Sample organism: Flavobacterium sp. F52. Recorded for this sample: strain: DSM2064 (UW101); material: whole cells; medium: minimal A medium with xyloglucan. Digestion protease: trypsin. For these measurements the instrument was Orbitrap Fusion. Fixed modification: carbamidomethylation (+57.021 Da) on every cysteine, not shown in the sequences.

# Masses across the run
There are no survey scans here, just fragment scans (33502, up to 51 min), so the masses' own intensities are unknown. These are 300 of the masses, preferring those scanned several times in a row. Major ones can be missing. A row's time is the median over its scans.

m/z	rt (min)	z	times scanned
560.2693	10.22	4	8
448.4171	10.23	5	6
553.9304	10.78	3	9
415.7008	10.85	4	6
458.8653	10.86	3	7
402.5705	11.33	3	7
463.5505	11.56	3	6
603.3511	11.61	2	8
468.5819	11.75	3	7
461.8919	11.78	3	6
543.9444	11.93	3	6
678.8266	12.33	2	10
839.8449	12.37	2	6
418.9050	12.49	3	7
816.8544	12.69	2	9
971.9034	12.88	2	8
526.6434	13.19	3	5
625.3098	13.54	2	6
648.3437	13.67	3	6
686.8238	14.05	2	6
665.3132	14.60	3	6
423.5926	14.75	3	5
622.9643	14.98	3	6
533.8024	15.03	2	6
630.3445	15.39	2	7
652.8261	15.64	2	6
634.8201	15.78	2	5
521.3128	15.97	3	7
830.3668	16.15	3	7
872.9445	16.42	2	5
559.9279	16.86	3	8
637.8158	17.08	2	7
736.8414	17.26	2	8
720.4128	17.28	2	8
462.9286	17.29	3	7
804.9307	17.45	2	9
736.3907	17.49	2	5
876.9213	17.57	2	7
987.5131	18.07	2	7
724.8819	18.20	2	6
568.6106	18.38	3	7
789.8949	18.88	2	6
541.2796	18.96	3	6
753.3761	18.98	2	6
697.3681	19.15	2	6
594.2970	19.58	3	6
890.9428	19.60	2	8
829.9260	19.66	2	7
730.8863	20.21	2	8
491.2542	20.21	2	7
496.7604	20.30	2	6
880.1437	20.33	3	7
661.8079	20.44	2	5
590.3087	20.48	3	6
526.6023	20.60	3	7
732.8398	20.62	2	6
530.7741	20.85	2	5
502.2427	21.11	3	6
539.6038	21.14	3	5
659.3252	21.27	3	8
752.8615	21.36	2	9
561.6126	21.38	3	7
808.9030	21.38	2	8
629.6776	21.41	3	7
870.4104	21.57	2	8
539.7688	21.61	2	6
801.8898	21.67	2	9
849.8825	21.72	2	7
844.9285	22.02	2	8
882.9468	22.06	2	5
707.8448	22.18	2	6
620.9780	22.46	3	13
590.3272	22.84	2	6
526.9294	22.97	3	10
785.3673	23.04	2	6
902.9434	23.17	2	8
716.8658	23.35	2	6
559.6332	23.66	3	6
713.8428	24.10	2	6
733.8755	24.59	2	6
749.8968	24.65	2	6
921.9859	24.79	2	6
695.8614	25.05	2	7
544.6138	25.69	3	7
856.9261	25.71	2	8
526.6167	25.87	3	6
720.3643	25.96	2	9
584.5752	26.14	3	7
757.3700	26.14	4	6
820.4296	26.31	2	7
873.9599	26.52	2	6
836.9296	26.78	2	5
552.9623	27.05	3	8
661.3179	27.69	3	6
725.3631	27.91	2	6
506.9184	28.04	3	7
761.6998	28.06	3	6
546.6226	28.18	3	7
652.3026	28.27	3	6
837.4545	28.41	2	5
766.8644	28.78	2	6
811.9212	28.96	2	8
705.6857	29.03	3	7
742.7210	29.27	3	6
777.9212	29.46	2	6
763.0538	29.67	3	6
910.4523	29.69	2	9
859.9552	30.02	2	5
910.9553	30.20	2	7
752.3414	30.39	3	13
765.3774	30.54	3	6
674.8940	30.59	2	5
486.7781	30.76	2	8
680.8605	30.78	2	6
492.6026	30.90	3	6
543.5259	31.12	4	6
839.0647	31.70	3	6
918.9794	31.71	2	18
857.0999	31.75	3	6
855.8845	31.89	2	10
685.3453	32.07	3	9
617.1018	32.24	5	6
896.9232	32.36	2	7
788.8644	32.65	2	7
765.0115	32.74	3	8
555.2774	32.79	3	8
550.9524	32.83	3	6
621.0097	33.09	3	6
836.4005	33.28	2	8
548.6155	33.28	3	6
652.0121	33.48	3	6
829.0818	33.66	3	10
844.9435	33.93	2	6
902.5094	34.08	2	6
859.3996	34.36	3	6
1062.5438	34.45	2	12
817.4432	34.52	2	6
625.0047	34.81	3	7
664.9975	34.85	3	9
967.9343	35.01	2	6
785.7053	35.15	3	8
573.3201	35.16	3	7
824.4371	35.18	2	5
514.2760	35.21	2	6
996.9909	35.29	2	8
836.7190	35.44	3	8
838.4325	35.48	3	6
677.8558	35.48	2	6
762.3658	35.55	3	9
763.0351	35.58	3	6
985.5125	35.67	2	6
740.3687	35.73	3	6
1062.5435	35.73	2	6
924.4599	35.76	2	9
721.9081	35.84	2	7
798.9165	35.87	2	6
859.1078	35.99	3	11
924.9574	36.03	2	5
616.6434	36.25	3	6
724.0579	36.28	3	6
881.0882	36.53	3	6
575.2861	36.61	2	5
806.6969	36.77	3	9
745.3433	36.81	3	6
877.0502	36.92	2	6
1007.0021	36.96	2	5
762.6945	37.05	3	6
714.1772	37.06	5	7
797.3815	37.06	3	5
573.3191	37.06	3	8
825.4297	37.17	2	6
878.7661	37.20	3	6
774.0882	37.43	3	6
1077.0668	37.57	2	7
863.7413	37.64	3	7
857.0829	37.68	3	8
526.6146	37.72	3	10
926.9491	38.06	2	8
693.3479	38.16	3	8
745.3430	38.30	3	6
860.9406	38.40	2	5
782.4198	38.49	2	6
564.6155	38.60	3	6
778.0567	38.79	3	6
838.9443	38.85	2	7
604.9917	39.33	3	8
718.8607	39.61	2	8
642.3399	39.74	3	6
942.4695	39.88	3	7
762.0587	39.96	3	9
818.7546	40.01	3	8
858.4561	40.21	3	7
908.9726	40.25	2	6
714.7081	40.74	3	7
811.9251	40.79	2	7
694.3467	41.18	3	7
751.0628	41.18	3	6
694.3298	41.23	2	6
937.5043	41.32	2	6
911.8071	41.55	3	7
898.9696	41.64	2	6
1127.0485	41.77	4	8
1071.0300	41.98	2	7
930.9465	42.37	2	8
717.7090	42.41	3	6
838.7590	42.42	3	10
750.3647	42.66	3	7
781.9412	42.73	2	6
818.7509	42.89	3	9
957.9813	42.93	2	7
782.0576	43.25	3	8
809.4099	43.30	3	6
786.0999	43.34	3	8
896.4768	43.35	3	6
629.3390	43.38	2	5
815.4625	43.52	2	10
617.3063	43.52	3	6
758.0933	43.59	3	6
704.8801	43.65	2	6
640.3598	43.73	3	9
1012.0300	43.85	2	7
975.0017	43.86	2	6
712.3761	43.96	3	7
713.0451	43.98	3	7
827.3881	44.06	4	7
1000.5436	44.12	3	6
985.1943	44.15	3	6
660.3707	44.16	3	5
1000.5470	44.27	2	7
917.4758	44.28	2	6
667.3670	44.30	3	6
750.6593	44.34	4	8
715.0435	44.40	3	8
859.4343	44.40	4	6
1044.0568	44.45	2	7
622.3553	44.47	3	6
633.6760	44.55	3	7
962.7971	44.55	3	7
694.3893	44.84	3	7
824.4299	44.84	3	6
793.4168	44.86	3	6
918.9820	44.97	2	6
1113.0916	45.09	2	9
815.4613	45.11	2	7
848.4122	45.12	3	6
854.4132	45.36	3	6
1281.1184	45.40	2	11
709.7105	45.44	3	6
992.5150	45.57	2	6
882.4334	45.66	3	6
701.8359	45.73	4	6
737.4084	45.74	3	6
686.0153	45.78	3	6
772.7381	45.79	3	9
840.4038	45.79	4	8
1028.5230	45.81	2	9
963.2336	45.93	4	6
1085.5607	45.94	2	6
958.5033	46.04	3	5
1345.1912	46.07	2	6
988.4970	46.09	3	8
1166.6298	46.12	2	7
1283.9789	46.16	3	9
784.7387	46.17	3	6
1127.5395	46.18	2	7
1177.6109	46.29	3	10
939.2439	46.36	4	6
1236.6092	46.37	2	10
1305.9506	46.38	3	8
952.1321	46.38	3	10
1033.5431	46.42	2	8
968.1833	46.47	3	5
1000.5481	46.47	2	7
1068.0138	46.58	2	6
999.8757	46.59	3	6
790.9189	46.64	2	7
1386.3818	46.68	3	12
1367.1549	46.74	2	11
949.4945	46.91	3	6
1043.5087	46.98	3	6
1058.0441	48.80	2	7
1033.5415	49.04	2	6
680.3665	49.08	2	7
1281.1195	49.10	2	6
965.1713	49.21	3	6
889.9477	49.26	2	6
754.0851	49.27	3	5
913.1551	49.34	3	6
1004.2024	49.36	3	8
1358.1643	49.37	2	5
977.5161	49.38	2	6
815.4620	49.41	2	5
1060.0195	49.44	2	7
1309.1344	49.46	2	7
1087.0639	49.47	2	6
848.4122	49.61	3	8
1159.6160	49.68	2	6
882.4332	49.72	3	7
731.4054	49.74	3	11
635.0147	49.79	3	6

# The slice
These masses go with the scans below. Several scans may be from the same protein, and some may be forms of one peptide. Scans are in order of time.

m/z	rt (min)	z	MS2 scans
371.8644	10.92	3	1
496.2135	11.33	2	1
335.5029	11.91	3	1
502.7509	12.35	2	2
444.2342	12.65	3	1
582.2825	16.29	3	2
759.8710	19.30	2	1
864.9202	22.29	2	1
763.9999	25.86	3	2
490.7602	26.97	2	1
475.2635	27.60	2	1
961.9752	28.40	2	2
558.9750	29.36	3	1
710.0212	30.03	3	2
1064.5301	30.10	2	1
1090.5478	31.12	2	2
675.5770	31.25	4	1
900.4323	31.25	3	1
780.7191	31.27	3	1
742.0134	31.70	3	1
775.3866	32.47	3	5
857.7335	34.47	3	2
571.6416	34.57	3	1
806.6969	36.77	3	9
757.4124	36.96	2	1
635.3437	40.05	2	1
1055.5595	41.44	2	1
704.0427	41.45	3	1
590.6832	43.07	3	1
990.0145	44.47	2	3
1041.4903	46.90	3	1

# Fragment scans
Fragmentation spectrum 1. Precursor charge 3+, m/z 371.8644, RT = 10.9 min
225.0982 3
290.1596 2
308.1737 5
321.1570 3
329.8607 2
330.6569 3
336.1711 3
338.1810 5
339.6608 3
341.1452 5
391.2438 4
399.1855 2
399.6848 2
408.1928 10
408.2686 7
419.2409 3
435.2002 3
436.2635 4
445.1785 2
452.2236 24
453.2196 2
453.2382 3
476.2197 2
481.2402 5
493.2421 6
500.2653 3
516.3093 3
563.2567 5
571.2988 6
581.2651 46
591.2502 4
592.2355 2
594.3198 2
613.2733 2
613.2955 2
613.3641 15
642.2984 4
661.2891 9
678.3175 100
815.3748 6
Assigned peaks: 338.1810: y2 +YR; 452.2236: y3 +N; 581.2651: y4 +E; 678.3175: y5 +P; 339.6608: y5²⁺; 815.3748: y6 +H; 408.1928: y6²⁺; 493.2421: y8²⁺ +GI; 436.2635: b4; 321.1570: y2-NH3; 435.2002: y3-NH3; 563.2567: y4-H2O; 661.2891: y5-NH3; 330.6569: y5-H2O²⁺; 399.1855: y6-H2O²⁺; 419.2409: b4-NH3; 408.2686: a4; 341.1452: int PEN
Peptide call: KGIHPENYR (0.99)
Protein: 50S ribosomal protein L31 (rpmE2, A0A1G5JGV3, Flavobacterium anhuiense)

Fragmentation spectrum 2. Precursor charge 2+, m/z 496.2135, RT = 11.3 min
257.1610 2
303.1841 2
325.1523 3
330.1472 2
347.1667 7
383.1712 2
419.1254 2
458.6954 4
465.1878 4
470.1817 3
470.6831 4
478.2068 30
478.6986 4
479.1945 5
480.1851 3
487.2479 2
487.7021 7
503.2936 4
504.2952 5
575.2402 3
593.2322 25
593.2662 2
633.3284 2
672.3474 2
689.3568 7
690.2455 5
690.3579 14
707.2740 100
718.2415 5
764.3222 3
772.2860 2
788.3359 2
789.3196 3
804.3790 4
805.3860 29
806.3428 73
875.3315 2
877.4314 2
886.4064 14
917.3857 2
Assigned peaks: 347.1667: y3 +GDR; 478.2068: y4 +M; 593.2322: y5 +D; 707.2740: y6 +N; 806.3428: y7 +V; 690.2455: y6-NH3; 788.3359: y7-H2O; 789.3196: y7-NH3; 458.6954: y8-H2O²⁺; 257.1610: a3; 487.7021: precursor-NH3²⁺
Peptide call: GQVNDMGDR (0.99)
Protein: Elongation factor G (fusA, A0ABY0LZK5, Flavobacterium anhuiense)

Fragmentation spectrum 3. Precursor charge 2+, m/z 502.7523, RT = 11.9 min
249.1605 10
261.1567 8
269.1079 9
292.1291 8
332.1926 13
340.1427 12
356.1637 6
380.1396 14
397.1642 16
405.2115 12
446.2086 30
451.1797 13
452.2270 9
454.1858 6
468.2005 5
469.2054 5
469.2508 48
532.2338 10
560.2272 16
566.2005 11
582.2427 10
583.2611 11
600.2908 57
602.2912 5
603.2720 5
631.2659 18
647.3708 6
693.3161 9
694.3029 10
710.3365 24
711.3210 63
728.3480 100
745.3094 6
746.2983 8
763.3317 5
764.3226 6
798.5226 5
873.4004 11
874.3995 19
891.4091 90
Assigned peaks: 261.1567: y2 +NK; 332.1926: y3 +A; 469.2508: y4 +H; 600.2908: y5 +M; 728.3480: y6 +Q; 891.4091: y7 +Y; 446.2086: y7²⁺; 405.2115: b3 +IYQ; 452.2270: y4-NH3; 583.2611: y5-NH3; 711.3210: y6-NH3; 356.1637: y6-NH3²⁺; 249.1605: a2; 269.1079: int MH; 292.1291: int YQ; 340.1427: int MHA; 397.1642: int QMH; 454.1858: int MHAN; 468.2005: int QMHA; 560.2272: int YQMH
Peptide call: IYQMHANK (0.99)
Protein: Elongation factor G (fusA, A0ABY0LZK5, Flavobacterium anhuiense)

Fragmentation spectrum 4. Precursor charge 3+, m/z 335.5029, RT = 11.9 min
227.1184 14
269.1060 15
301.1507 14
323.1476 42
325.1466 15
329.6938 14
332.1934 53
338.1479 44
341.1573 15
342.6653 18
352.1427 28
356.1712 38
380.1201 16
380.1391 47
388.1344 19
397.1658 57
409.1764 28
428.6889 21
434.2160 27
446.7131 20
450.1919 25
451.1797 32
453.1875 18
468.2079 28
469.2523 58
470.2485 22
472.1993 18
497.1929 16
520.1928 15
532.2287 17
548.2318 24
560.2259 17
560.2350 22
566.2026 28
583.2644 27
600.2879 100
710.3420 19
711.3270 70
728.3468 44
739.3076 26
The same neutral mass as scan 3, at another charge and at about the same time. The peaks in common include scan 3's y3, y4, y5 and y6.
Assigned peaks: 332.1934: y3 +ANK; 469.2523: y4 +H; 600.2879: y5 +M; 728.3468: y6 +Q; 583.2644: y5-NH3; 711.3270: y6-NH3; 356.1712: y6-NH3²⁺; 323.1476: int HAN; 397.1658: int QMH; 560.2259: int YQMH
Peptide call: IYQMHANK (0.99)
Protein: Elongation factor G (fusA, A0ABY0LZK5, Flavobacterium anhuiense)

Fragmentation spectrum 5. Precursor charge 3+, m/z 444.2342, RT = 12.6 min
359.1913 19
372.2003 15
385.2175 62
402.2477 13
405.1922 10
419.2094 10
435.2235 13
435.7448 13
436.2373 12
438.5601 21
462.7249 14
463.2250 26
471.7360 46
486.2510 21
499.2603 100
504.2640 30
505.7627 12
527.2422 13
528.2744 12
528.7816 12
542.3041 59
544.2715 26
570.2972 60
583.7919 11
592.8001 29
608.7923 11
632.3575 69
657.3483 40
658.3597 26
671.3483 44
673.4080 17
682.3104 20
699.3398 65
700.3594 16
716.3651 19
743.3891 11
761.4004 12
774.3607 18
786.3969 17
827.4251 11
Assigned peaks: 504.2640: y4; 632.3575: y5 +K; 761.4004: y6 +E; 385.2175: b3 +RLD; 499.2603: b4 +N; 570.2972: b5 +A; 699.3398: b6 +E; 827.4251: b7 +K; 471.7360: b8²⁺ +D; 528.2744: b9²⁺ +L; 592.8001: b10²⁺ +E; 486.2510: y4-H2O; 743.3891: y6-H2O; 372.2003: y6-H2O²⁺; 682.3104: b6-NH3; 462.7249: b8-H2O²⁺; 463.2250: b8-NH3²⁺; 583.7919: b10-H2O²⁺; 542.3041: a5; 671.3483: a6; 438.5601: precursor-NH3³⁺
Peptide call: RLDNAEKDLEK (0.99)

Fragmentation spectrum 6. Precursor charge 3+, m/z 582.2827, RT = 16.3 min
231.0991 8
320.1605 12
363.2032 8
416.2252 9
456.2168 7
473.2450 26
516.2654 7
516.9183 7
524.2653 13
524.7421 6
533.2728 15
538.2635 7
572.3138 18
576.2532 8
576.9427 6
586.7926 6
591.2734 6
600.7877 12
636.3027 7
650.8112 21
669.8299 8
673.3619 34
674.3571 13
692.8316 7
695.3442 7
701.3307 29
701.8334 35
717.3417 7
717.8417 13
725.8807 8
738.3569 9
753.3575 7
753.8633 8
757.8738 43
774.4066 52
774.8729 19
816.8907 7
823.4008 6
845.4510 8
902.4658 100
Assigned peaks: 650.8112: y11²⁺; 701.3307: y12²⁺ +T; 757.8738: y13²⁺ +L; 231.0991: b2 +TE; 591.2734: y10-H2O²⁺; 692.8316: y12-NH3²⁺; 725.8807: y13-CH4SO²⁺; 701.8334: y12²⁺ iso1
Peptide call: TELTTTM[Oxidation]TEKESVMK (0.35) or TELTTTMTEKESVM[Oxidation]K (0.25)
The peaks do not settle the modification site.
Apparently also in the isolation window: VYGATTVGPGSR, 2+, precursor 582.80. Ions: 320.1605: b3; 416.2252: y4; 473.2450: y5; 572.3138: y6; 673.3619: y7; 774.4066: y8; 845.4510: y9; 902.4658: y10

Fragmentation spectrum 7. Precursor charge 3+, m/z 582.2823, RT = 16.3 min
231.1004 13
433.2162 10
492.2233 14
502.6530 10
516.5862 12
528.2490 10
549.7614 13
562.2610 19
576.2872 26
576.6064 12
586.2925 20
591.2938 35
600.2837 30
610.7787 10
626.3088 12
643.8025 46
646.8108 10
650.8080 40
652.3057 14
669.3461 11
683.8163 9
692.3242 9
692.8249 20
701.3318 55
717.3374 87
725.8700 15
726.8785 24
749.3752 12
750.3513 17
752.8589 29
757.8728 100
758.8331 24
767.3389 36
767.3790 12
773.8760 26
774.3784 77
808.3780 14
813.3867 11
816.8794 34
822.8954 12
Assigned peaks: 549.7614: y9²⁺; 600.2837: y10²⁺ +T; 650.8080: y11²⁺ +T; 701.3318: y12²⁺ +T; 757.8728: y13²⁺ +L; 692.3242: y12-H2O²⁺; 692.8249: y12-NH3²⁺; 725.8700: y13-CH4SO²⁺; 813.3867: y14-H2O²⁺; 576.6064: precursor-NH3³⁺
Peptide call: TELTTTM[Oxidation]TEKESVMK (0.70) or TELTTTMTEKESVM[Oxidation]K (0.20)
The peaks do not settle the modification site.

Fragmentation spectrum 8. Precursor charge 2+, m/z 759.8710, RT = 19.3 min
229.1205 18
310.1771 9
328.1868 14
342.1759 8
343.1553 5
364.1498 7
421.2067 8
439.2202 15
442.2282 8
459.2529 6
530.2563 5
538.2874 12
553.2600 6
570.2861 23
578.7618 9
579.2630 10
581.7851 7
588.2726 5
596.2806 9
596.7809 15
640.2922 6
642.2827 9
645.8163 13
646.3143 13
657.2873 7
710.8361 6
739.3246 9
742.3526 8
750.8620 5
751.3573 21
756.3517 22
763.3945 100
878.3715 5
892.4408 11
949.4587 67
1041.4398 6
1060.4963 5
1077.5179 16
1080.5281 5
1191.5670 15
Assigned peaks: 310.1771: y2 +YK; 439.2202: y3 +E; 538.2874: y4 +V; 763.3945: y6 +PQ; 892.4408: y7 +E; 949.4587: y8 +G; 1077.5179: y9 +Q; 1191.5670: y10 +N; 596.2806: y10²⁺; 645.8163: y11²⁺ +V; 229.1205: b2 +VE; 328.1868: b3 +V; 442.2282: b4 +N; 570.2861: b5 +Q; 756.3517: b7 +GE; 1080.5281: b10 +PQV; 421.2067: y3-H2O; 1060.4963: y9-NH3; 530.2563: y9-H2O²⁺; 553.2600: b5-NH3; 739.3246: b7-NH3; 750.8620: precursor-H2O²⁺; 751.3573: precursor-NH3²⁺; 342.1759: int VNQ; 646.3143: y11²⁺ iso1
Peptide call: VEVNQGEPQVEYK (0.99)
Protein: Elongation factor G (fusA, A0ABY0LZK5, Flavobacterium anhuiense)

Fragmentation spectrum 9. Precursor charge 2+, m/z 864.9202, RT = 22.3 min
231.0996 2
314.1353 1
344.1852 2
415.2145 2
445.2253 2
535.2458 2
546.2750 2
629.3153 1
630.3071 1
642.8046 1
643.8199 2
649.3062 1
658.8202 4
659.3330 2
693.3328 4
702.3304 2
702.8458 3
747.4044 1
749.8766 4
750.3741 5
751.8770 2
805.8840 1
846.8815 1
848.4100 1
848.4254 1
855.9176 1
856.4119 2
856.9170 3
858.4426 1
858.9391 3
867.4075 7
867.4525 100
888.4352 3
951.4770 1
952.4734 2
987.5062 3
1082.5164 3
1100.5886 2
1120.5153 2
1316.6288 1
Assigned peaks: 951.4770: y8; 1082.5164: y9 +M; 642.8046: y11²⁺ +TT; 693.3328: y12²⁺ +T; 749.8766: y13²⁺ +L; 231.0996: b2 +TE; 344.1852: b3 +L; 445.2253: b4 +T; 546.2750: b5 +T; 805.8840: y14-NH3²⁺; 629.3153: b6-H2O; 855.9176: precursor-H2O²⁺; 856.4119: precursor-NH3²⁺; 750.3741: y13²⁺ iso1; 856.9170: precursor-NH3²⁺ iso1
Peptide call: TELTTTMTEKESVMK (0.90)

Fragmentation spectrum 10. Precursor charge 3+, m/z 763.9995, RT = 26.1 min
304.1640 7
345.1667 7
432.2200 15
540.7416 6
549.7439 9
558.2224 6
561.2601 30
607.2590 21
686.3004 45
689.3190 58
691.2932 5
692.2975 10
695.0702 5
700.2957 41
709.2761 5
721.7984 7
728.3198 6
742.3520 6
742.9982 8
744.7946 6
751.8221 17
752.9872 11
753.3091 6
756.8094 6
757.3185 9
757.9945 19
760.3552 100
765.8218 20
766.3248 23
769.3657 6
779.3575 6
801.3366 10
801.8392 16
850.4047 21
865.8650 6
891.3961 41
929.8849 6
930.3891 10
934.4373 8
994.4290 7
Assigned peaks: 304.1640: y2 +ER; 432.2200: y3 +Q; 561.2601: y4 +E; 689.3190: y5 +Q; 345.1667: y5²⁺; 760.3552: y6 +A; 891.3961: y7 +M; 779.3575: b8; 850.4047: b9 +A; 549.7439: b11²⁺ +TM[Oxidation]; 607.2590: b12²⁺ +D; 700.2957: b13²⁺ +W; 765.8218: b14²⁺ +M; 801.3366: b15²⁺ +A; 929.8849: b17²⁺ +QE; 742.3520: y6-H2O; 540.7416: b11-H2O²⁺; 691.2932: b13-H2O²⁺; 756.8094: b14-H2O²⁺; 757.9945: precursor-H2O³⁺; 766.3248: b14²⁺ iso1; 801.8392: b15²⁺ iso1; 930.3891: b17²⁺ iso1
Peptide call: IGEVHDGAATM[Oxidation]DWMAQEQER (0.99)
Protein: Elongation factor G (fusA, A0ABY0LZK5, Flavobacterium anhuiense)

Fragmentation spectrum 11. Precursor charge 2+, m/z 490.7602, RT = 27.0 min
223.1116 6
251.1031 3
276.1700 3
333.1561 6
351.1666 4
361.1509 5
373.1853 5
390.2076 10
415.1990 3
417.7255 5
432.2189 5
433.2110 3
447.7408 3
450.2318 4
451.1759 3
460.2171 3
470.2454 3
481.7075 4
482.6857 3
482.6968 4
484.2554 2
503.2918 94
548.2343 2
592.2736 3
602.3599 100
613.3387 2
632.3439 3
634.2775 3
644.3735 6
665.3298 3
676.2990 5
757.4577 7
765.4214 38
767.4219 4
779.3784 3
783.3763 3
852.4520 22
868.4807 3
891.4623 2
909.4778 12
Assigned peaks: 390.2076: y3 +NTR; 503.2918: y4 +L; 602.3599: y5 +V; 765.4214: y6 +Y; 852.4520: y7 +S; 909.4778: y8 +G; 373.1853: y3-NH3; 417.7255: y7-H2O²⁺; 891.4623: y8-H2O; 361.1509: b4-H2O; 460.2171: b5-H2O; 251.1031: int SY
Peptide call: AGSYVLNTR (0.99)
Protein: Elongation factor G (fusA, A0ABY0LZK5, Flavobacterium anhuiense)

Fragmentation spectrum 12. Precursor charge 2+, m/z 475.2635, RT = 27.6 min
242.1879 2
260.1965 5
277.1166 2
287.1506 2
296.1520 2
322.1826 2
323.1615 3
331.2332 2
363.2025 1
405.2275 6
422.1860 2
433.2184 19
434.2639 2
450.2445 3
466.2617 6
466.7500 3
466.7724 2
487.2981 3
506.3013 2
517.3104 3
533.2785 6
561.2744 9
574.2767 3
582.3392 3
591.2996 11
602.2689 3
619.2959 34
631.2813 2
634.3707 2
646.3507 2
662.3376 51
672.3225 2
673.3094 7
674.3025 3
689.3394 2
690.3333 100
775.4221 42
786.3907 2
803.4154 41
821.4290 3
Assigned peaks: 260.1965: y2 +LK; 331.2332: y3 +A; 517.3104: y4 +W; 646.3507: y5 +E; 433.2184: b3 +RFE; 619.2959: b4 +W; 690.3333: b5 +A; 803.4154: b6 +L; 287.1506: b2-NH3; 602.2689: b4-NH3; 672.3225: b5-H2O; 673.3094: b5-NH3; 786.3907: b6-NH3; 405.2275: a3; 591.2996: a4; 662.3376: a5; 775.4221: a6; 466.2617: precursor-H2O²⁺; 466.7500: precursor-NH3²⁺; 277.1166: int FE
Peptide call: RFEWALK (0.99)

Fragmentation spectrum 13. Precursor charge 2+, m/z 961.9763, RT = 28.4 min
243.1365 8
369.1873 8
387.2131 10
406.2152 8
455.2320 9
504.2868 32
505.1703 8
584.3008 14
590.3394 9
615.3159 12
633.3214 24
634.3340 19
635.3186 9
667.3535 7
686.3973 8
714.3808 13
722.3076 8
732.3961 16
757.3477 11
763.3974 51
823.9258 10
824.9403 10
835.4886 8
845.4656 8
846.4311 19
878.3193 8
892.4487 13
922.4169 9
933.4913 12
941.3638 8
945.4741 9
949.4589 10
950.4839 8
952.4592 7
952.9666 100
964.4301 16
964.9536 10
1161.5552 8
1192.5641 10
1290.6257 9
Against scan 8, this peptide measures about 404.21 Da heavier. The peaks in common include scan 8's y6, y7 and y8. Shifted by that mass: scan 8's b2 to 633.3214 (b5 here), b3 to 732.3961 (b6 here), b4 to 846.4311 (b7 here).
Assigned peaks: 763.3974: y6; 892.4487: y7 +E; 949.4589: y8 +G; 1290.6257: y11 +VNQ; 823.9258: y14²⁺ +KVE; 504.2868: b4; 633.3214: b5 +E; 732.3961: b6 +V; 846.4311: b7 +N; 615.3159: b5-H2O; 714.3808: b6-H2O; 952.9666: precursor-H2O²⁺
Peptide call: EFKVEVNQGEPQVEYK (0.99)
Protein: Elongation factor G (fusA, A0ABY0LZK5, Flavobacterium anhuiense)

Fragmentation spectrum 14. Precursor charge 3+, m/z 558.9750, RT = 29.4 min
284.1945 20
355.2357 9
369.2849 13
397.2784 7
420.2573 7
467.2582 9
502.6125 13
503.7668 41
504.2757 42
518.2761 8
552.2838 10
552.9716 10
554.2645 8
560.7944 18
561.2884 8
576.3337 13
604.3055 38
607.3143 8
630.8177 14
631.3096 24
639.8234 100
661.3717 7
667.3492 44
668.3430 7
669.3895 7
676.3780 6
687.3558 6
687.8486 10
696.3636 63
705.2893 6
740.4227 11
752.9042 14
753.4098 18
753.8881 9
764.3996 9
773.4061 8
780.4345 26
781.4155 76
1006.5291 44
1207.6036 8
Assigned peaks: 667.3492: y5; 780.4345: y6 +L; 1006.5291: y8 +PE; 503.7668: y8²⁺; 560.7944: y9²⁺ +N; 1207.6036: y10 +S; 604.3055: y10²⁺; 639.8234: y11²⁺ +A; 696.3636: y12²⁺ +L; 752.9042: y13²⁺ +L; 781.4155: y14²⁺ +G; 284.1945: b3 +IGL; 397.2784: b4 +L; 669.3895: b7 +ASN; 630.8177: y11-H2O²⁺; 631.3096: y11-NH3²⁺; 687.3558: y12-H2O²⁺; 687.8486: y12-NH3²⁺; 369.2849: a4; 552.9716: precursor-H2O³⁺; 753.4098: y13²⁺ iso1
Peptide call: IGLLASNPELYSNKR (0.99)
Protein: Probable alpha-L-glutamate ligase (rimK, A0A1G5DRW0, Flavobacterium anhuiense)

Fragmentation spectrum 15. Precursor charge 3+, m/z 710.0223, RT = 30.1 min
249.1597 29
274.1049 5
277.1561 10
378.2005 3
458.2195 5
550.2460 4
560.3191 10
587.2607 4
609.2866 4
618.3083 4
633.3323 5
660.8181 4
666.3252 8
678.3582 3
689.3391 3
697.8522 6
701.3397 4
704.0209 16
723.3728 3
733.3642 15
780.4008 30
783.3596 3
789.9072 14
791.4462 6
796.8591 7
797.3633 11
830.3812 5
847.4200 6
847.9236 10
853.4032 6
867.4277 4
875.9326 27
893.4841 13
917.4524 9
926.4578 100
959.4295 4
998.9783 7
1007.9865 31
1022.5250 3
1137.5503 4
Assigned peaks: 560.3191: y4; 723.3728: y5 +Y; 780.4008: y6 +G; 893.4841: y7 +L; 1022.5250: y8 +E; 1137.5503: y9 +D; 633.3323: y10²⁺ +K; 697.8522: y11²⁺ +E; 733.3642: y12²⁺ +A; 789.9072: y13²⁺ +L; 847.4200: y14²⁺ +D; 875.9326: y15²⁺ +G; 926.4578: y16²⁺ +T; 1007.9865: y17²⁺ +Y; 277.1561: b2 +LY; 378.2005: b3 +T; 550.2460: b5 +GD; 689.3391: y11-NH3²⁺; 867.4277: y15-NH3²⁺; 917.4524: y16-H2O²⁺; 998.9783: y17-H2O²⁺; 609.2866: b11-H2O²⁺; 666.3252: b12-NH3²⁺; 249.1597: a2; 704.0209: precursor-H2O³⁺; 847.9236: y14²⁺ iso1
Peptide call: LYTGDLAEKDELGYYHIK (0.99)

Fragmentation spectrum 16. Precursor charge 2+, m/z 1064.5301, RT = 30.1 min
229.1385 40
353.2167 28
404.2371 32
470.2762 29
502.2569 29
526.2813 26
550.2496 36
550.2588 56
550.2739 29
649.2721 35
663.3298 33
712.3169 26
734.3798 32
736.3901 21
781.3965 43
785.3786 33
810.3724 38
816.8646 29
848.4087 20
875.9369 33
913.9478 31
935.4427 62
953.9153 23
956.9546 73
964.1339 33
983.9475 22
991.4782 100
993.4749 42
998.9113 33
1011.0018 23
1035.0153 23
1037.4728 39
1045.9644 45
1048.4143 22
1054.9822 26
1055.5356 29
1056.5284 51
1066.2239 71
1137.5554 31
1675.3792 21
Same neutral mass as scan 15, in a different charge state and at about the same time. Shared peaks include that scan's b5, y9 and y15²⁺.
Assigned peaks: 1137.5554: y9; 875.9369: y15²⁺; 550.2496: b5; 663.3298: b6 +L; 734.3798: b7 +A; 991.4782: b17²⁺; 781.3965: y13-NH3²⁺; 1055.5356: precursor-H2O²⁺
Peptide call: LYTGDLAEKDELGYYHIK (0.90)

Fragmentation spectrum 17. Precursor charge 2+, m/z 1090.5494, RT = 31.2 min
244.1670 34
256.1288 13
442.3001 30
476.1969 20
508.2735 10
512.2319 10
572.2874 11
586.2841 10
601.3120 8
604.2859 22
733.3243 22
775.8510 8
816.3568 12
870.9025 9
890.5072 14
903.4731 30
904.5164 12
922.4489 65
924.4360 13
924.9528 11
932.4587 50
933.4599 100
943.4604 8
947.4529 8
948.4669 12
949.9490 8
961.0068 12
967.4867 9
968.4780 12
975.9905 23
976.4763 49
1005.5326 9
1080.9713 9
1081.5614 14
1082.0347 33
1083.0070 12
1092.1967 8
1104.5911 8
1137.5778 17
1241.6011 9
Assigned peaks: 442.3001: y4; 890.5072: y8; 1005.5326: y9 +D; 1104.5911: y10 +V; 903.4731: y16²⁺; 961.0068: y17²⁺ +D; 476.1969: b5; 604.2859: b6 +K; 733.3243: b7 +E; 947.4529: b9 +TI; 586.2841: b6-H2O; 1081.5614: precursor-H2O²⁺; 1082.0347: precursor-NH3²⁺
Peptide call: STADTKETIEVDGVEYPVVK (0.99)
Protein: 50S ribosomal protein L31 (rpmE2, A0A1G5JGV3, Flavobacterium anhuiense)

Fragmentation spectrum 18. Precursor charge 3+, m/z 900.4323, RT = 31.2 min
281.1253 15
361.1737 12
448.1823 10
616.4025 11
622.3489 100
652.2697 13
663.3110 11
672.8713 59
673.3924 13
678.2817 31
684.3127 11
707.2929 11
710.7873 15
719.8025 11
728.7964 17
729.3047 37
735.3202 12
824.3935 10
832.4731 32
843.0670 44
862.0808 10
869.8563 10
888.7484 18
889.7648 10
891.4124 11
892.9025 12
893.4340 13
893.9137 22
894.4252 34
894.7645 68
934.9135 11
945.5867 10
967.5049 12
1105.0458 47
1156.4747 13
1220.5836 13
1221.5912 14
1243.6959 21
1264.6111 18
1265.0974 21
Assigned peaks: 616.4025: y5; 832.4731: y7 +SE; 1243.6959: y11; 622.3489: y11²⁺; 672.8713: y12²⁺ +T; 1220.5836: y21²⁺; 843.0670: y22³⁺ +S; 361.1737: b4; 678.2817: b12²⁺; 728.7964: b13²⁺ +T; 719.8025: b13-H2O²⁺; 894.4252: precursor-H2O³⁺; 894.7645: precursor-NH3³⁺
Peptide call: ATSTMEFSHYAETPSNISEEVIKK (0.90)
Protein: Elongation factor G (fusA, A0ABY0LZK5, Flavobacterium anhuiense)

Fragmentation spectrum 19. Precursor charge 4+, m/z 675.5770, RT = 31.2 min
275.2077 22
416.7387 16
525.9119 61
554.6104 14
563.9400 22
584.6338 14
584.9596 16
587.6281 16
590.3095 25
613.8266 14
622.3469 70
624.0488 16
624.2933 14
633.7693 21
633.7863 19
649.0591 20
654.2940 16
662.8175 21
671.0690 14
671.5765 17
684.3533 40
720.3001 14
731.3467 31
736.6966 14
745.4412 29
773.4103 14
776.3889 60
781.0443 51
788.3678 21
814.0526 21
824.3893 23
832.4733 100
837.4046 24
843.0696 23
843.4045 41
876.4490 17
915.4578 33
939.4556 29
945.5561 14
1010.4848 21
The same neutral mass as scan 18, in a different charge state and at about the same time. Shared peaks include scan 18's y7, y11²⁺ and y22³⁺.
Assigned peaks: 275.2077: y2 +KK; 745.4412: y6; 832.4733: y7 +S; 416.7387: y7²⁺; 945.5561: y8 +I; 622.3469: y11²⁺ +PSN; 736.6966: y19³⁺; 814.0526: y21³⁺ +TM; 843.0696: y22³⁺ +S; 613.8266: y11-NH3²⁺; 671.0690: precursor-H2O⁴⁺; 843.4045: y22³⁺ iso1
Peptide call: ATSTMEFSHYAETPSNISEEVIKK (0.90)
Protein: Elongation factor G (fusA, A0ABY0LZK5, Flavobacterium anhuiense)
Apparently also in the isolation window: INHDYIERPGEHNLAYWENSLK, 4+, precursor 675.33. Ions: 590.3095: y5; 776.3889: y6; 939.4556: y7; 1010.4848: y8

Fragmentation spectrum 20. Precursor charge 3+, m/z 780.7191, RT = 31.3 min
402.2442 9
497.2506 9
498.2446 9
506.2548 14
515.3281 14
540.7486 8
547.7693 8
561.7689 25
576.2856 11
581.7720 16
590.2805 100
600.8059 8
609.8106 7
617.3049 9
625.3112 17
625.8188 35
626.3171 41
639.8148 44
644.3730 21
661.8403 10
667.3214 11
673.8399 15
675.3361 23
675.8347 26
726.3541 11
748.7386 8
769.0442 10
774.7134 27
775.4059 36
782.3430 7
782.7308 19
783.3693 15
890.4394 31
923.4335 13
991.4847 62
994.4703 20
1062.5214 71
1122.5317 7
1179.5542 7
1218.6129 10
Assigned peaks: 402.2442: y3 +NLR; 515.3281: y4 +I; 644.3730: y5 +E; 775.4059: y6 +M; 890.4394: y7 +D; 991.4847: y8 +T; 1062.5214: y9 +A; 1218.6129: y11 +GV; 609.8106: y11²⁺; 673.8399: y12²⁺ +Q; 497.2506: b4; 625.3112: b5 +Q; 923.4335: b9; 994.4703: b10 +A; 1122.5317: b11 +Q; 561.7689: b11²⁺; 1179.5542: b12 +G; 590.2805: b12²⁺; 639.8148: b13²⁺ +V; 675.3361: b14²⁺ +A; 783.3693: b16²⁺ +TD; 600.8059: y11-H2O²⁺; 581.7720: b12-NH3²⁺; 774.7134: precursor-H2O³⁺; 675.8347: b14²⁺ iso1
Peptide call: VM[Oxidation]IHQPSGGAQGVATDMEINLR (0.99)
Protein: ATP-dependent Clp protease proteolytic subunit (clpP, A0AAC9GH32, Flavobacterium anhuiense)

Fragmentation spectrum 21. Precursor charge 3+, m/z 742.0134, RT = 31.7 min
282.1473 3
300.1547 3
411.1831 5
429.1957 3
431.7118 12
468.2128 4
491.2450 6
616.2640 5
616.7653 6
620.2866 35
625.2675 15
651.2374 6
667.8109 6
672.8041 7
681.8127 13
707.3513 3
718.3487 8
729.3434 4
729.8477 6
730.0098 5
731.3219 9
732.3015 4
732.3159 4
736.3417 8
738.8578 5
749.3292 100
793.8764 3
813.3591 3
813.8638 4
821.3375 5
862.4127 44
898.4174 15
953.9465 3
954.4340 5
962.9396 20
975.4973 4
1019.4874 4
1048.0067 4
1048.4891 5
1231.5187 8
Assigned peaks: 491.2450: y4; 620.2866: y5 +E; 749.3292: y6 +E; 862.4127: y7 +L; 431.7118: y7²⁺; 975.4973: y8 +L; 813.3591: y14²⁺; 898.4174: y16²⁺ +GI; 962.9396: y17²⁺ +E; 1019.4874: y18²⁺ +I; 300.1547: b3 +EGI; 429.1957: b4 +E; 625.2675: b12²⁺; 681.8127: b13²⁺ +L; 731.3219: y6-H2O; 732.3015: y6-NH3; 954.4340: y17-NH3²⁺; 282.1473: b3-H2O; 411.1831: b4-H2O; 468.2128: b5-H2O; 718.3487: b7-H2O; 1231.5187: b12-H2O; 616.2640: b12-H2O²⁺; 672.8041: b13-H2O²⁺; 729.3434: b14-H2O²⁺; 736.3417: precursor-NH3³⁺; 616.7653: b12-H2O²⁺ iso1; 729.8477: b14-H2O²⁺ iso1; 813.8638: y14²⁺ iso1
Peptide call: EGIEGIHPDDADLLEEDQTK (0.99)
Protein: Elongation factor G (fusA, A0ABY0LZK5, Flavobacterium anhuiense)

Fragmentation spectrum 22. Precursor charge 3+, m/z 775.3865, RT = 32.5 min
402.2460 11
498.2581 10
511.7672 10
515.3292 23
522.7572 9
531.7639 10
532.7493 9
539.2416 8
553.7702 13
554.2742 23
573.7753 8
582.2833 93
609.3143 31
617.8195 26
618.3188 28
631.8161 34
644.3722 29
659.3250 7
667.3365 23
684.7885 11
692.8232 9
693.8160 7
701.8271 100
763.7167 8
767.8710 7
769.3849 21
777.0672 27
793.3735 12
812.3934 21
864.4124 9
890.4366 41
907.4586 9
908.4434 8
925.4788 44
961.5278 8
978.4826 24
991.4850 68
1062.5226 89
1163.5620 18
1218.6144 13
Against scan 20, this peptide measures about 16.00 Da lighter. The peaks in common include that scan's y3, y4, y5, y7, y8, y9 and y11. Moved by the same mass, divided by the ion's charge: scan 20's b5 to 609.3143, b10 to 978.4826, b11²⁺ to 553.7702, b12 to 1163.5620, b12²⁺ to 582.2833.
Assigned peaks: 402.2460: y3 +NLR; 515.3292: y4 +I; 644.3722: y5 +E; 890.4366: y7 +DM; 991.4850: y8 +T; 1062.5226: y9 +A; 531.7639: y9²⁺; 1218.6144: y11 +GV; 609.3143: b5; 978.4826: b10; 553.7702: b11²⁺ +Q; 1163.5620: b12 +G; 582.2833: b12²⁺; 631.8161: b13²⁺ +V; 667.3365: b14²⁺ +A; 522.7572: y9-H2O²⁺; 573.7753: b12-NH3²⁺; 769.3849: precursor-H2O³⁺
Peptide call: VMIHQPSGGAQGVATDMEINLR (0.99)
Protein: ATP-dependent Clp protease proteolytic subunit (clpP, A0AAC9GH32, Flavobacterium anhuiense)

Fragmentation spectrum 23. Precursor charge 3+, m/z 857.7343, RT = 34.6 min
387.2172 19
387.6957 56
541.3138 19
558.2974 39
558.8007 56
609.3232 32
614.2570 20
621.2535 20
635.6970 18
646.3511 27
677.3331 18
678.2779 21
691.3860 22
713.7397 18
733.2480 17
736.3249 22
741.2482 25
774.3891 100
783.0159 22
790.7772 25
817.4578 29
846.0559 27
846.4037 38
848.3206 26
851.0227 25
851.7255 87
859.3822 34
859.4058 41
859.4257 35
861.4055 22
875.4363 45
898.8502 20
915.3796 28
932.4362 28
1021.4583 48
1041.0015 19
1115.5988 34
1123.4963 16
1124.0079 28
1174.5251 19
Compared with scan 18, this peptide measures about 128.09 Da lighter. Shared peaks include scan 18's b12²⁺. Moved by the same mass, divided by the ion's charge: that scan's y11 to 1115.5988 (y10 here), y11²⁺ to 558.2974 (y10²⁺ here).
Assigned peaks: 817.4578: y7; 1115.5988: y10 +PSN; 558.2974: y10²⁺; 621.2535: b6; 678.2779: b12²⁺; 851.7255: precursor-H2O³⁺
Peptide call: ATSTMEFSHYAETPSNISEEVIK (0.60)
Protein: Elongation factor G (fusA, A0ABY0LZK5, Flavobacterium anhuiense), if the peptide is right

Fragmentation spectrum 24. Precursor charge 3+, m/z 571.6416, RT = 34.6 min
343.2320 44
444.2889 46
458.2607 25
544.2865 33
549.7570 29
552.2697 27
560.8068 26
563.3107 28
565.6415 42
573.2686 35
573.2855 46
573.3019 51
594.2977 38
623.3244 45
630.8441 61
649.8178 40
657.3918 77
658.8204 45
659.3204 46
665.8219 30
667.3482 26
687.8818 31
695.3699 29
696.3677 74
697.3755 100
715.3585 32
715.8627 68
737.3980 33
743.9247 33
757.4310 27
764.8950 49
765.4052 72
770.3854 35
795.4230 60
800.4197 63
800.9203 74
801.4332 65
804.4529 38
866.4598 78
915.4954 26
Assigned peaks: 795.4230: y6; 866.4598: y7 +A; 594.2977: y10²⁺ +TGY; 658.8204: y11²⁺ +E; 715.3585: y12²⁺ +L; 764.8950: y13²⁺ +V; 800.4197: y14²⁺ +A; 649.8178: y11-H2O²⁺; 565.6415: precursor-H2O³⁺; 659.3204: y11²⁺ iso1; 800.9203: y14²⁺ iso1
Peptide call: IAVLETGYADYLEKK (0.99)

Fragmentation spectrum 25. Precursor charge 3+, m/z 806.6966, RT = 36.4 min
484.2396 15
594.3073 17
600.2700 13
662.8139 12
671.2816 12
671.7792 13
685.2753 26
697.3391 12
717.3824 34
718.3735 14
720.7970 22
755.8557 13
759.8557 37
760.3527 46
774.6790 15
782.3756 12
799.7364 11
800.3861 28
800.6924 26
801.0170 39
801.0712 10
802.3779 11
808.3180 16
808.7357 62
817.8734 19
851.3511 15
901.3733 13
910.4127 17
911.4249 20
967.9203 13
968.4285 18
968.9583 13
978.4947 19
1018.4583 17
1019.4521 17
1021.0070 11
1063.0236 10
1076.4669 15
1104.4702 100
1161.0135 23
Assigned peaks: no assignments
Peptide call: no peptide assigned

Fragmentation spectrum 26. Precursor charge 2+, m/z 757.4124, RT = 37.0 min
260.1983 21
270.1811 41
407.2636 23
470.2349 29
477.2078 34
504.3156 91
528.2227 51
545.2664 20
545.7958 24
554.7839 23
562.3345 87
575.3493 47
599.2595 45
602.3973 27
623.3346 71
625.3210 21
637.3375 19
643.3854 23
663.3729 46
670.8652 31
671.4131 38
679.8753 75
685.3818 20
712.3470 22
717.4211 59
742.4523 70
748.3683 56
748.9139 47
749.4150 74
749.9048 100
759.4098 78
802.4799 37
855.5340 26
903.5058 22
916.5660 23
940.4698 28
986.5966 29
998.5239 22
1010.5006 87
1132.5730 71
Assigned peaks: 260.1983: y2 +IK; 407.2636: y3 +F; 504.3156: y4 +P; 575.3493: y5 +A; 802.4799: y7 +NI; 986.5966: y9 +AL; 562.3345: y10²⁺ +H; 663.3729: y12²⁺ +AM; 528.2227: b5; 599.2595: b6 +A; 712.3470: b7 +L; 470.2349: b9²⁺ +NI; 1010.5006: b10 +A; 671.4131: y6-NH3
Peptide call: TSAMHALNIAPFIK (0.50) or TSAMHAINIAPFIK (0.50)
Leucine and isoleucine cannot be told apart here.
Protein: Probable alpha-L-glutamate ligase (rimK, A0A1G5DRW0, Flavobacterium anhuiense)

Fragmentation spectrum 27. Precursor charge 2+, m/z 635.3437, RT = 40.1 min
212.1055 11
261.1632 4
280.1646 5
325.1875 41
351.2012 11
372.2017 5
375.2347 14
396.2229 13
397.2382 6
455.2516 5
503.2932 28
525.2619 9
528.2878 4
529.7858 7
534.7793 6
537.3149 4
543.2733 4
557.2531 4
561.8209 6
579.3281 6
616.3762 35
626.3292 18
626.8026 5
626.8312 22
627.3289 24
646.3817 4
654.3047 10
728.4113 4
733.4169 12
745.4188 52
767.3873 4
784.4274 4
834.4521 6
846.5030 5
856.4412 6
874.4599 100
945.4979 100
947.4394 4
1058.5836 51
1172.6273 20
Assigned peaks: 375.2347: y3 +ISR; 503.2932: y4 +Q; 616.3762: y5 +L; 745.4188: y6 +E; 874.4599: y7 +E; 945.4979: y8 +A; 1058.5836: y9 +L; 1172.6273: y10 +N; 212.1055: b2 +PN; 325.1875: b3 +L; 396.2229: b4 +A; 525.2619: b5 +E; 654.3047: b6 +E; 767.3873: b7 +L; 856.4412: y7-H2O; 626.3292: precursor-H2O²⁺; 626.8312: precursor-NH3²⁺; 627.3289: precursor-NH3²⁺ iso1
Peptide call: PNLAEELQISR (0.99)
Protein: Amidohydrolase (NU08_3613, A0A444VUU8, Flavobacterium anhuiense)

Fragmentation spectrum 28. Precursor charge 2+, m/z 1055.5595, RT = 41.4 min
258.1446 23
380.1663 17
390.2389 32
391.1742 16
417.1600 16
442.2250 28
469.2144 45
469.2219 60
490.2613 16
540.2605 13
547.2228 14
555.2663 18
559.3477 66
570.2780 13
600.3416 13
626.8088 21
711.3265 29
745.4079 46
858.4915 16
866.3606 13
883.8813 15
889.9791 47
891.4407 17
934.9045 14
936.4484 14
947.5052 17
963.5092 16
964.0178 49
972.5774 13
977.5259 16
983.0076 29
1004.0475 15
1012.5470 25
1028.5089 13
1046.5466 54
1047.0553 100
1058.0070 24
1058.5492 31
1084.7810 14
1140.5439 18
Assigned peaks: 559.3477: y5; 745.4079: y7 +AD; 858.4915: y8 +I; 600.3416: y11²⁺ +DLL; 889.9791: y16²⁺; 963.5092: y17²⁺ +F; 469.2219: b4; 711.3265: b6 +NQ; 570.2780: b10²⁺; 626.8088: b11²⁺ +L; 258.1446: y2-H2O; 1046.5466: precursor-H2O²⁺; 1047.0553: precursor-NH3²⁺; 380.1663: int HNQ
Peptide call: SPFHNQTVDLLIADGLIEK (0.99)
Protein: Amidohydrolase (NU08_3613, A0A444VUU8, Flavobacterium anhuiense)

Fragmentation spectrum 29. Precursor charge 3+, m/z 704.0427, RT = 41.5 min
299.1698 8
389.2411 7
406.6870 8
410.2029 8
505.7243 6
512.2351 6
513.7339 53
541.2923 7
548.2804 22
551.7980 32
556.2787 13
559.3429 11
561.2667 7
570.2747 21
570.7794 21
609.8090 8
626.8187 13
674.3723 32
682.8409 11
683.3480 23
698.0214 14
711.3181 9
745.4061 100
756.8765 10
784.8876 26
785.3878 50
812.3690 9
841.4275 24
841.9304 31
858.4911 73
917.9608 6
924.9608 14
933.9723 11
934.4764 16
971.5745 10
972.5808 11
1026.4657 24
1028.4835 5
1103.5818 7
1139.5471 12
Same neutral mass as scan 28, at another charge and at about the same time. Shared peaks include scan 28's b6, b10²⁺, b11²⁺, y5, y7 and y8.
Assigned peaks: 389.2411: y3 +IEK; 559.3429: y5 +GL; 674.3723: y6 +D; 745.4061: y7 +A; 858.4911: y8 +I; 971.5745: y9 +L; 711.3181: b6; 812.3690: b7 +T; 406.6870: b7²⁺; 1026.4657: b9 +VD; 513.7339: b9²⁺; 1139.5471: b10 +L; 570.2747: b10²⁺; 626.8187: b11²⁺ +L; 561.2667: b10-H2O²⁺; 570.7794: b10²⁺ iso1; 972.5808: y9 iso1
Peptide call: SPFHNQTVDLLIADGLIEK (0.99)
Protein: Amidohydrolase (NU08_3613, A0A444VUU8, Flavobacterium anhuiense)

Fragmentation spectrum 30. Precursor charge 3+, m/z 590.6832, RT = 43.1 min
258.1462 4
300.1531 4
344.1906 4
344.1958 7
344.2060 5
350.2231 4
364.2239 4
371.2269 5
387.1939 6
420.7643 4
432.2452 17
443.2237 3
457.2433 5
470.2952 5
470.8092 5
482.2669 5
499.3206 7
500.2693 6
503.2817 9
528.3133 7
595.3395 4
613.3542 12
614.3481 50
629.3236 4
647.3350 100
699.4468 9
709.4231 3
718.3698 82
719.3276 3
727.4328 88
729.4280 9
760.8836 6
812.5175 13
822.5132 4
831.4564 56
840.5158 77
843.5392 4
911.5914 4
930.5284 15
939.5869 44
Assigned peaks: 432.2452: y4; 503.2817: y5 +A; 647.3350: y7 +GS; 718.3698: y8 +A; 831.4564: y9 +L; 930.5284: y10 +V; 499.3206: b5; 614.3481: b6 +D; 727.4328: b7 +L; 364.2239: b7²⁺; 840.5158: b8 +I; 420.7643: b8²⁺; 939.5869: b9 +V; 470.2952: b9²⁺; 258.1462: y2-H2O; 629.3236: y7-H2O; 709.4231: b7-H2O; 822.5132: b8-H2O; 812.5175: a8; 911.5914: a9; 300.1531: int LAD; 371.2269: int VSLA
Peptide call: KVSLADLIVLAGSAGVEK (0.99)

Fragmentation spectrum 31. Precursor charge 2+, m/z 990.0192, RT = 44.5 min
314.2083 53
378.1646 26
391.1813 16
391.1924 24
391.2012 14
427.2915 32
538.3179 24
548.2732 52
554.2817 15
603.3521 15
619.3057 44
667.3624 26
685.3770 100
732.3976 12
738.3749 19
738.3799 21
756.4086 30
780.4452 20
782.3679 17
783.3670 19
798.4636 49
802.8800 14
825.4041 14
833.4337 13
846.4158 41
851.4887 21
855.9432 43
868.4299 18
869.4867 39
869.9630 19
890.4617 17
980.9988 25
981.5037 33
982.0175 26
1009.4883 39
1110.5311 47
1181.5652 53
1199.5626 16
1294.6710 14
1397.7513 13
Assigned peaks: 846.4158: y7; 1009.4883: y8 +Y; 1110.5311: y9 +T; 1181.5652: y10 +A; 1294.6710: y11 +I; 314.2083: b3 +SIL; 427.2915: b4 +I; 685.3770: b6 +EE; 798.4636: b7 +I; 869.4867: b8 +A; 538.3179: b5-H2O; 667.3624: b6-H2O; 780.4452: b7-H2O; 851.4887: b8-H2O; 980.9988: precursor-H2O²⁺; 981.5037: precursor-NH3²⁺
Peptide call: SILIEEIATYDENLLDK (0.90)
Protein: Elongation factor G (fusA, A0ABY0LZK5, Flavobacterium anhuiense)

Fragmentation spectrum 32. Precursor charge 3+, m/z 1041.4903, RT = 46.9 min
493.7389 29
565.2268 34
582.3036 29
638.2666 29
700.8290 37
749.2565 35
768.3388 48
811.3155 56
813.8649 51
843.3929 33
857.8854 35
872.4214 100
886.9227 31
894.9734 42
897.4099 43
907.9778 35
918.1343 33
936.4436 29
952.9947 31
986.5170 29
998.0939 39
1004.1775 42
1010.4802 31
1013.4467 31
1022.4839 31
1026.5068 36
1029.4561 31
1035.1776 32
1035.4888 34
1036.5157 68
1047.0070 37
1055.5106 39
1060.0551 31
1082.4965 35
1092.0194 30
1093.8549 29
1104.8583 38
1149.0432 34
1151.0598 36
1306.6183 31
Assigned peaks: 872.4214: y8; 1035.4888: y9 +Y; 813.8649: y14²⁺; 565.2268: b5; 1055.5106: b9; 1082.4965: y19-NH3²⁺; 1306.6183: y23-NH3²⁺; 811.3155: b7-H2O
Peptide call: DSYQATYILDNVINNFTDYPDVVDEAK (0.60)

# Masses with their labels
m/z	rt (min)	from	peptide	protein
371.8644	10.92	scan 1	KGIHPENYR	rpmE2
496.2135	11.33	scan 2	GQVNDMGDR	fusA
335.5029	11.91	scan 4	IYQMHANK	fusA
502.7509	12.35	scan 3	IYQMHANK	fusA
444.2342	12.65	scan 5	RLDNAEKDLEK	-
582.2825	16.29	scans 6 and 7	TELTTTM[Oxidation]TEKESVMK (site uncertain)	-
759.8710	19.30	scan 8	VEVNQGEPQVEYK	fusA
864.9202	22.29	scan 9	TELTTTMTEKESVMK	-
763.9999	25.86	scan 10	IGEVHDGAATM[Oxidation]DWMAQEQER	fusA
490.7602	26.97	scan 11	AGSYVLNTR	fusA
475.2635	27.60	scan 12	RFEWALK	-
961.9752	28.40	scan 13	EFKVEVNQGEPQVEYK	fusA
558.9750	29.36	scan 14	IGLLASNPELYSNKR	rimK
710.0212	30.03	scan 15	LYTGDLAEKDELGYYHIK	-
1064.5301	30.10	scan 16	LYTGDLAEKDELGYYHIK	-
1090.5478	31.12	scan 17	STADTKETIEVDGVEYPVVK	rpmE2
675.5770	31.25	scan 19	ATSTMEFSHYAETPSNISEEVIKK	fusA
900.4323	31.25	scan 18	ATSTMEFSHYAETPSNISEEVIKK	fusA
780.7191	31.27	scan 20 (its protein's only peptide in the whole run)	VM[Oxidation]IHQPSGGAQGVATDMEINLR	clpP (rests on one peptide)
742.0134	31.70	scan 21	EGIEGIHPDDADLLEEDQTK	fusA
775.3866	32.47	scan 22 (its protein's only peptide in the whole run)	VMIHQPSGGAQGVATDMEINLR	clpP (rests on one peptide)
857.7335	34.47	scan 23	ATSTMEFSHYAETPSNISEEVIK (uncertain)	fusA, if the peptide is right
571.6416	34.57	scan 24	IAVLETGYADYLEKK	-
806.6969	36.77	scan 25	unlabelled	-
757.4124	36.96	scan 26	TSAMHALNIAPFIK (I or L uncertain)	rimK
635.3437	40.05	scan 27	PNLAEELQISR	Amidohydrolase (A0A444VUU8)
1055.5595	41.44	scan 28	SPFHNQTVDLLIADGLIEK	Amidohydrolase (A0A444VUU8)
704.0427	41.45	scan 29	SPFHNQTVDLLIADGLIEK	Amidohydrolase (A0A444VUU8)
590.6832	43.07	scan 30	KVSLADLIVLAGSAGVEK	-
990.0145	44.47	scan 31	SILIEEIATYDENLLDK	fusA
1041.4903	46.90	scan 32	DSYQATYILDNVINNFTDYPDVVDEAK (uncertain)	-

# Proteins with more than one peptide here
- Scans 1 and 17: 2 peptides of 50S ribosomal protein L31 (rpmE2, A0A1G5JGV3, Flavobacterium anhuiense). These scans cover residues 3-11 and 28-47 of its 84 residues.
- Scans 2, 3, 4, 8, 10, 11, 13, 18, 19, 21 and 31: 9 peptides of Elongation factor G (fusA, A0ABY0LZK5, Flavobacterium anhuiense). These scans cover residues 38-57, 224-240, 298-317, 356-364, 374-381, 487-502, 652-660 and 690-713 of its 718 residues. Scan 23 may belong here too.
- Scans 14 and 26: 2 peptides of Probable alpha-L-glutamate ligase (rimK, A0A1G5DRW0, Flavobacterium anhuiense). These scans cover residues 34-47 and 165-179 of its 455 residues.
- Scans 27, 28 and 29: 2 peptides of Amidohydrolase (NU08_3613, A0A444VUU8, Flavobacterium anhuiense). These scans cover residues 15-33 and 206-216 of its 416 residues.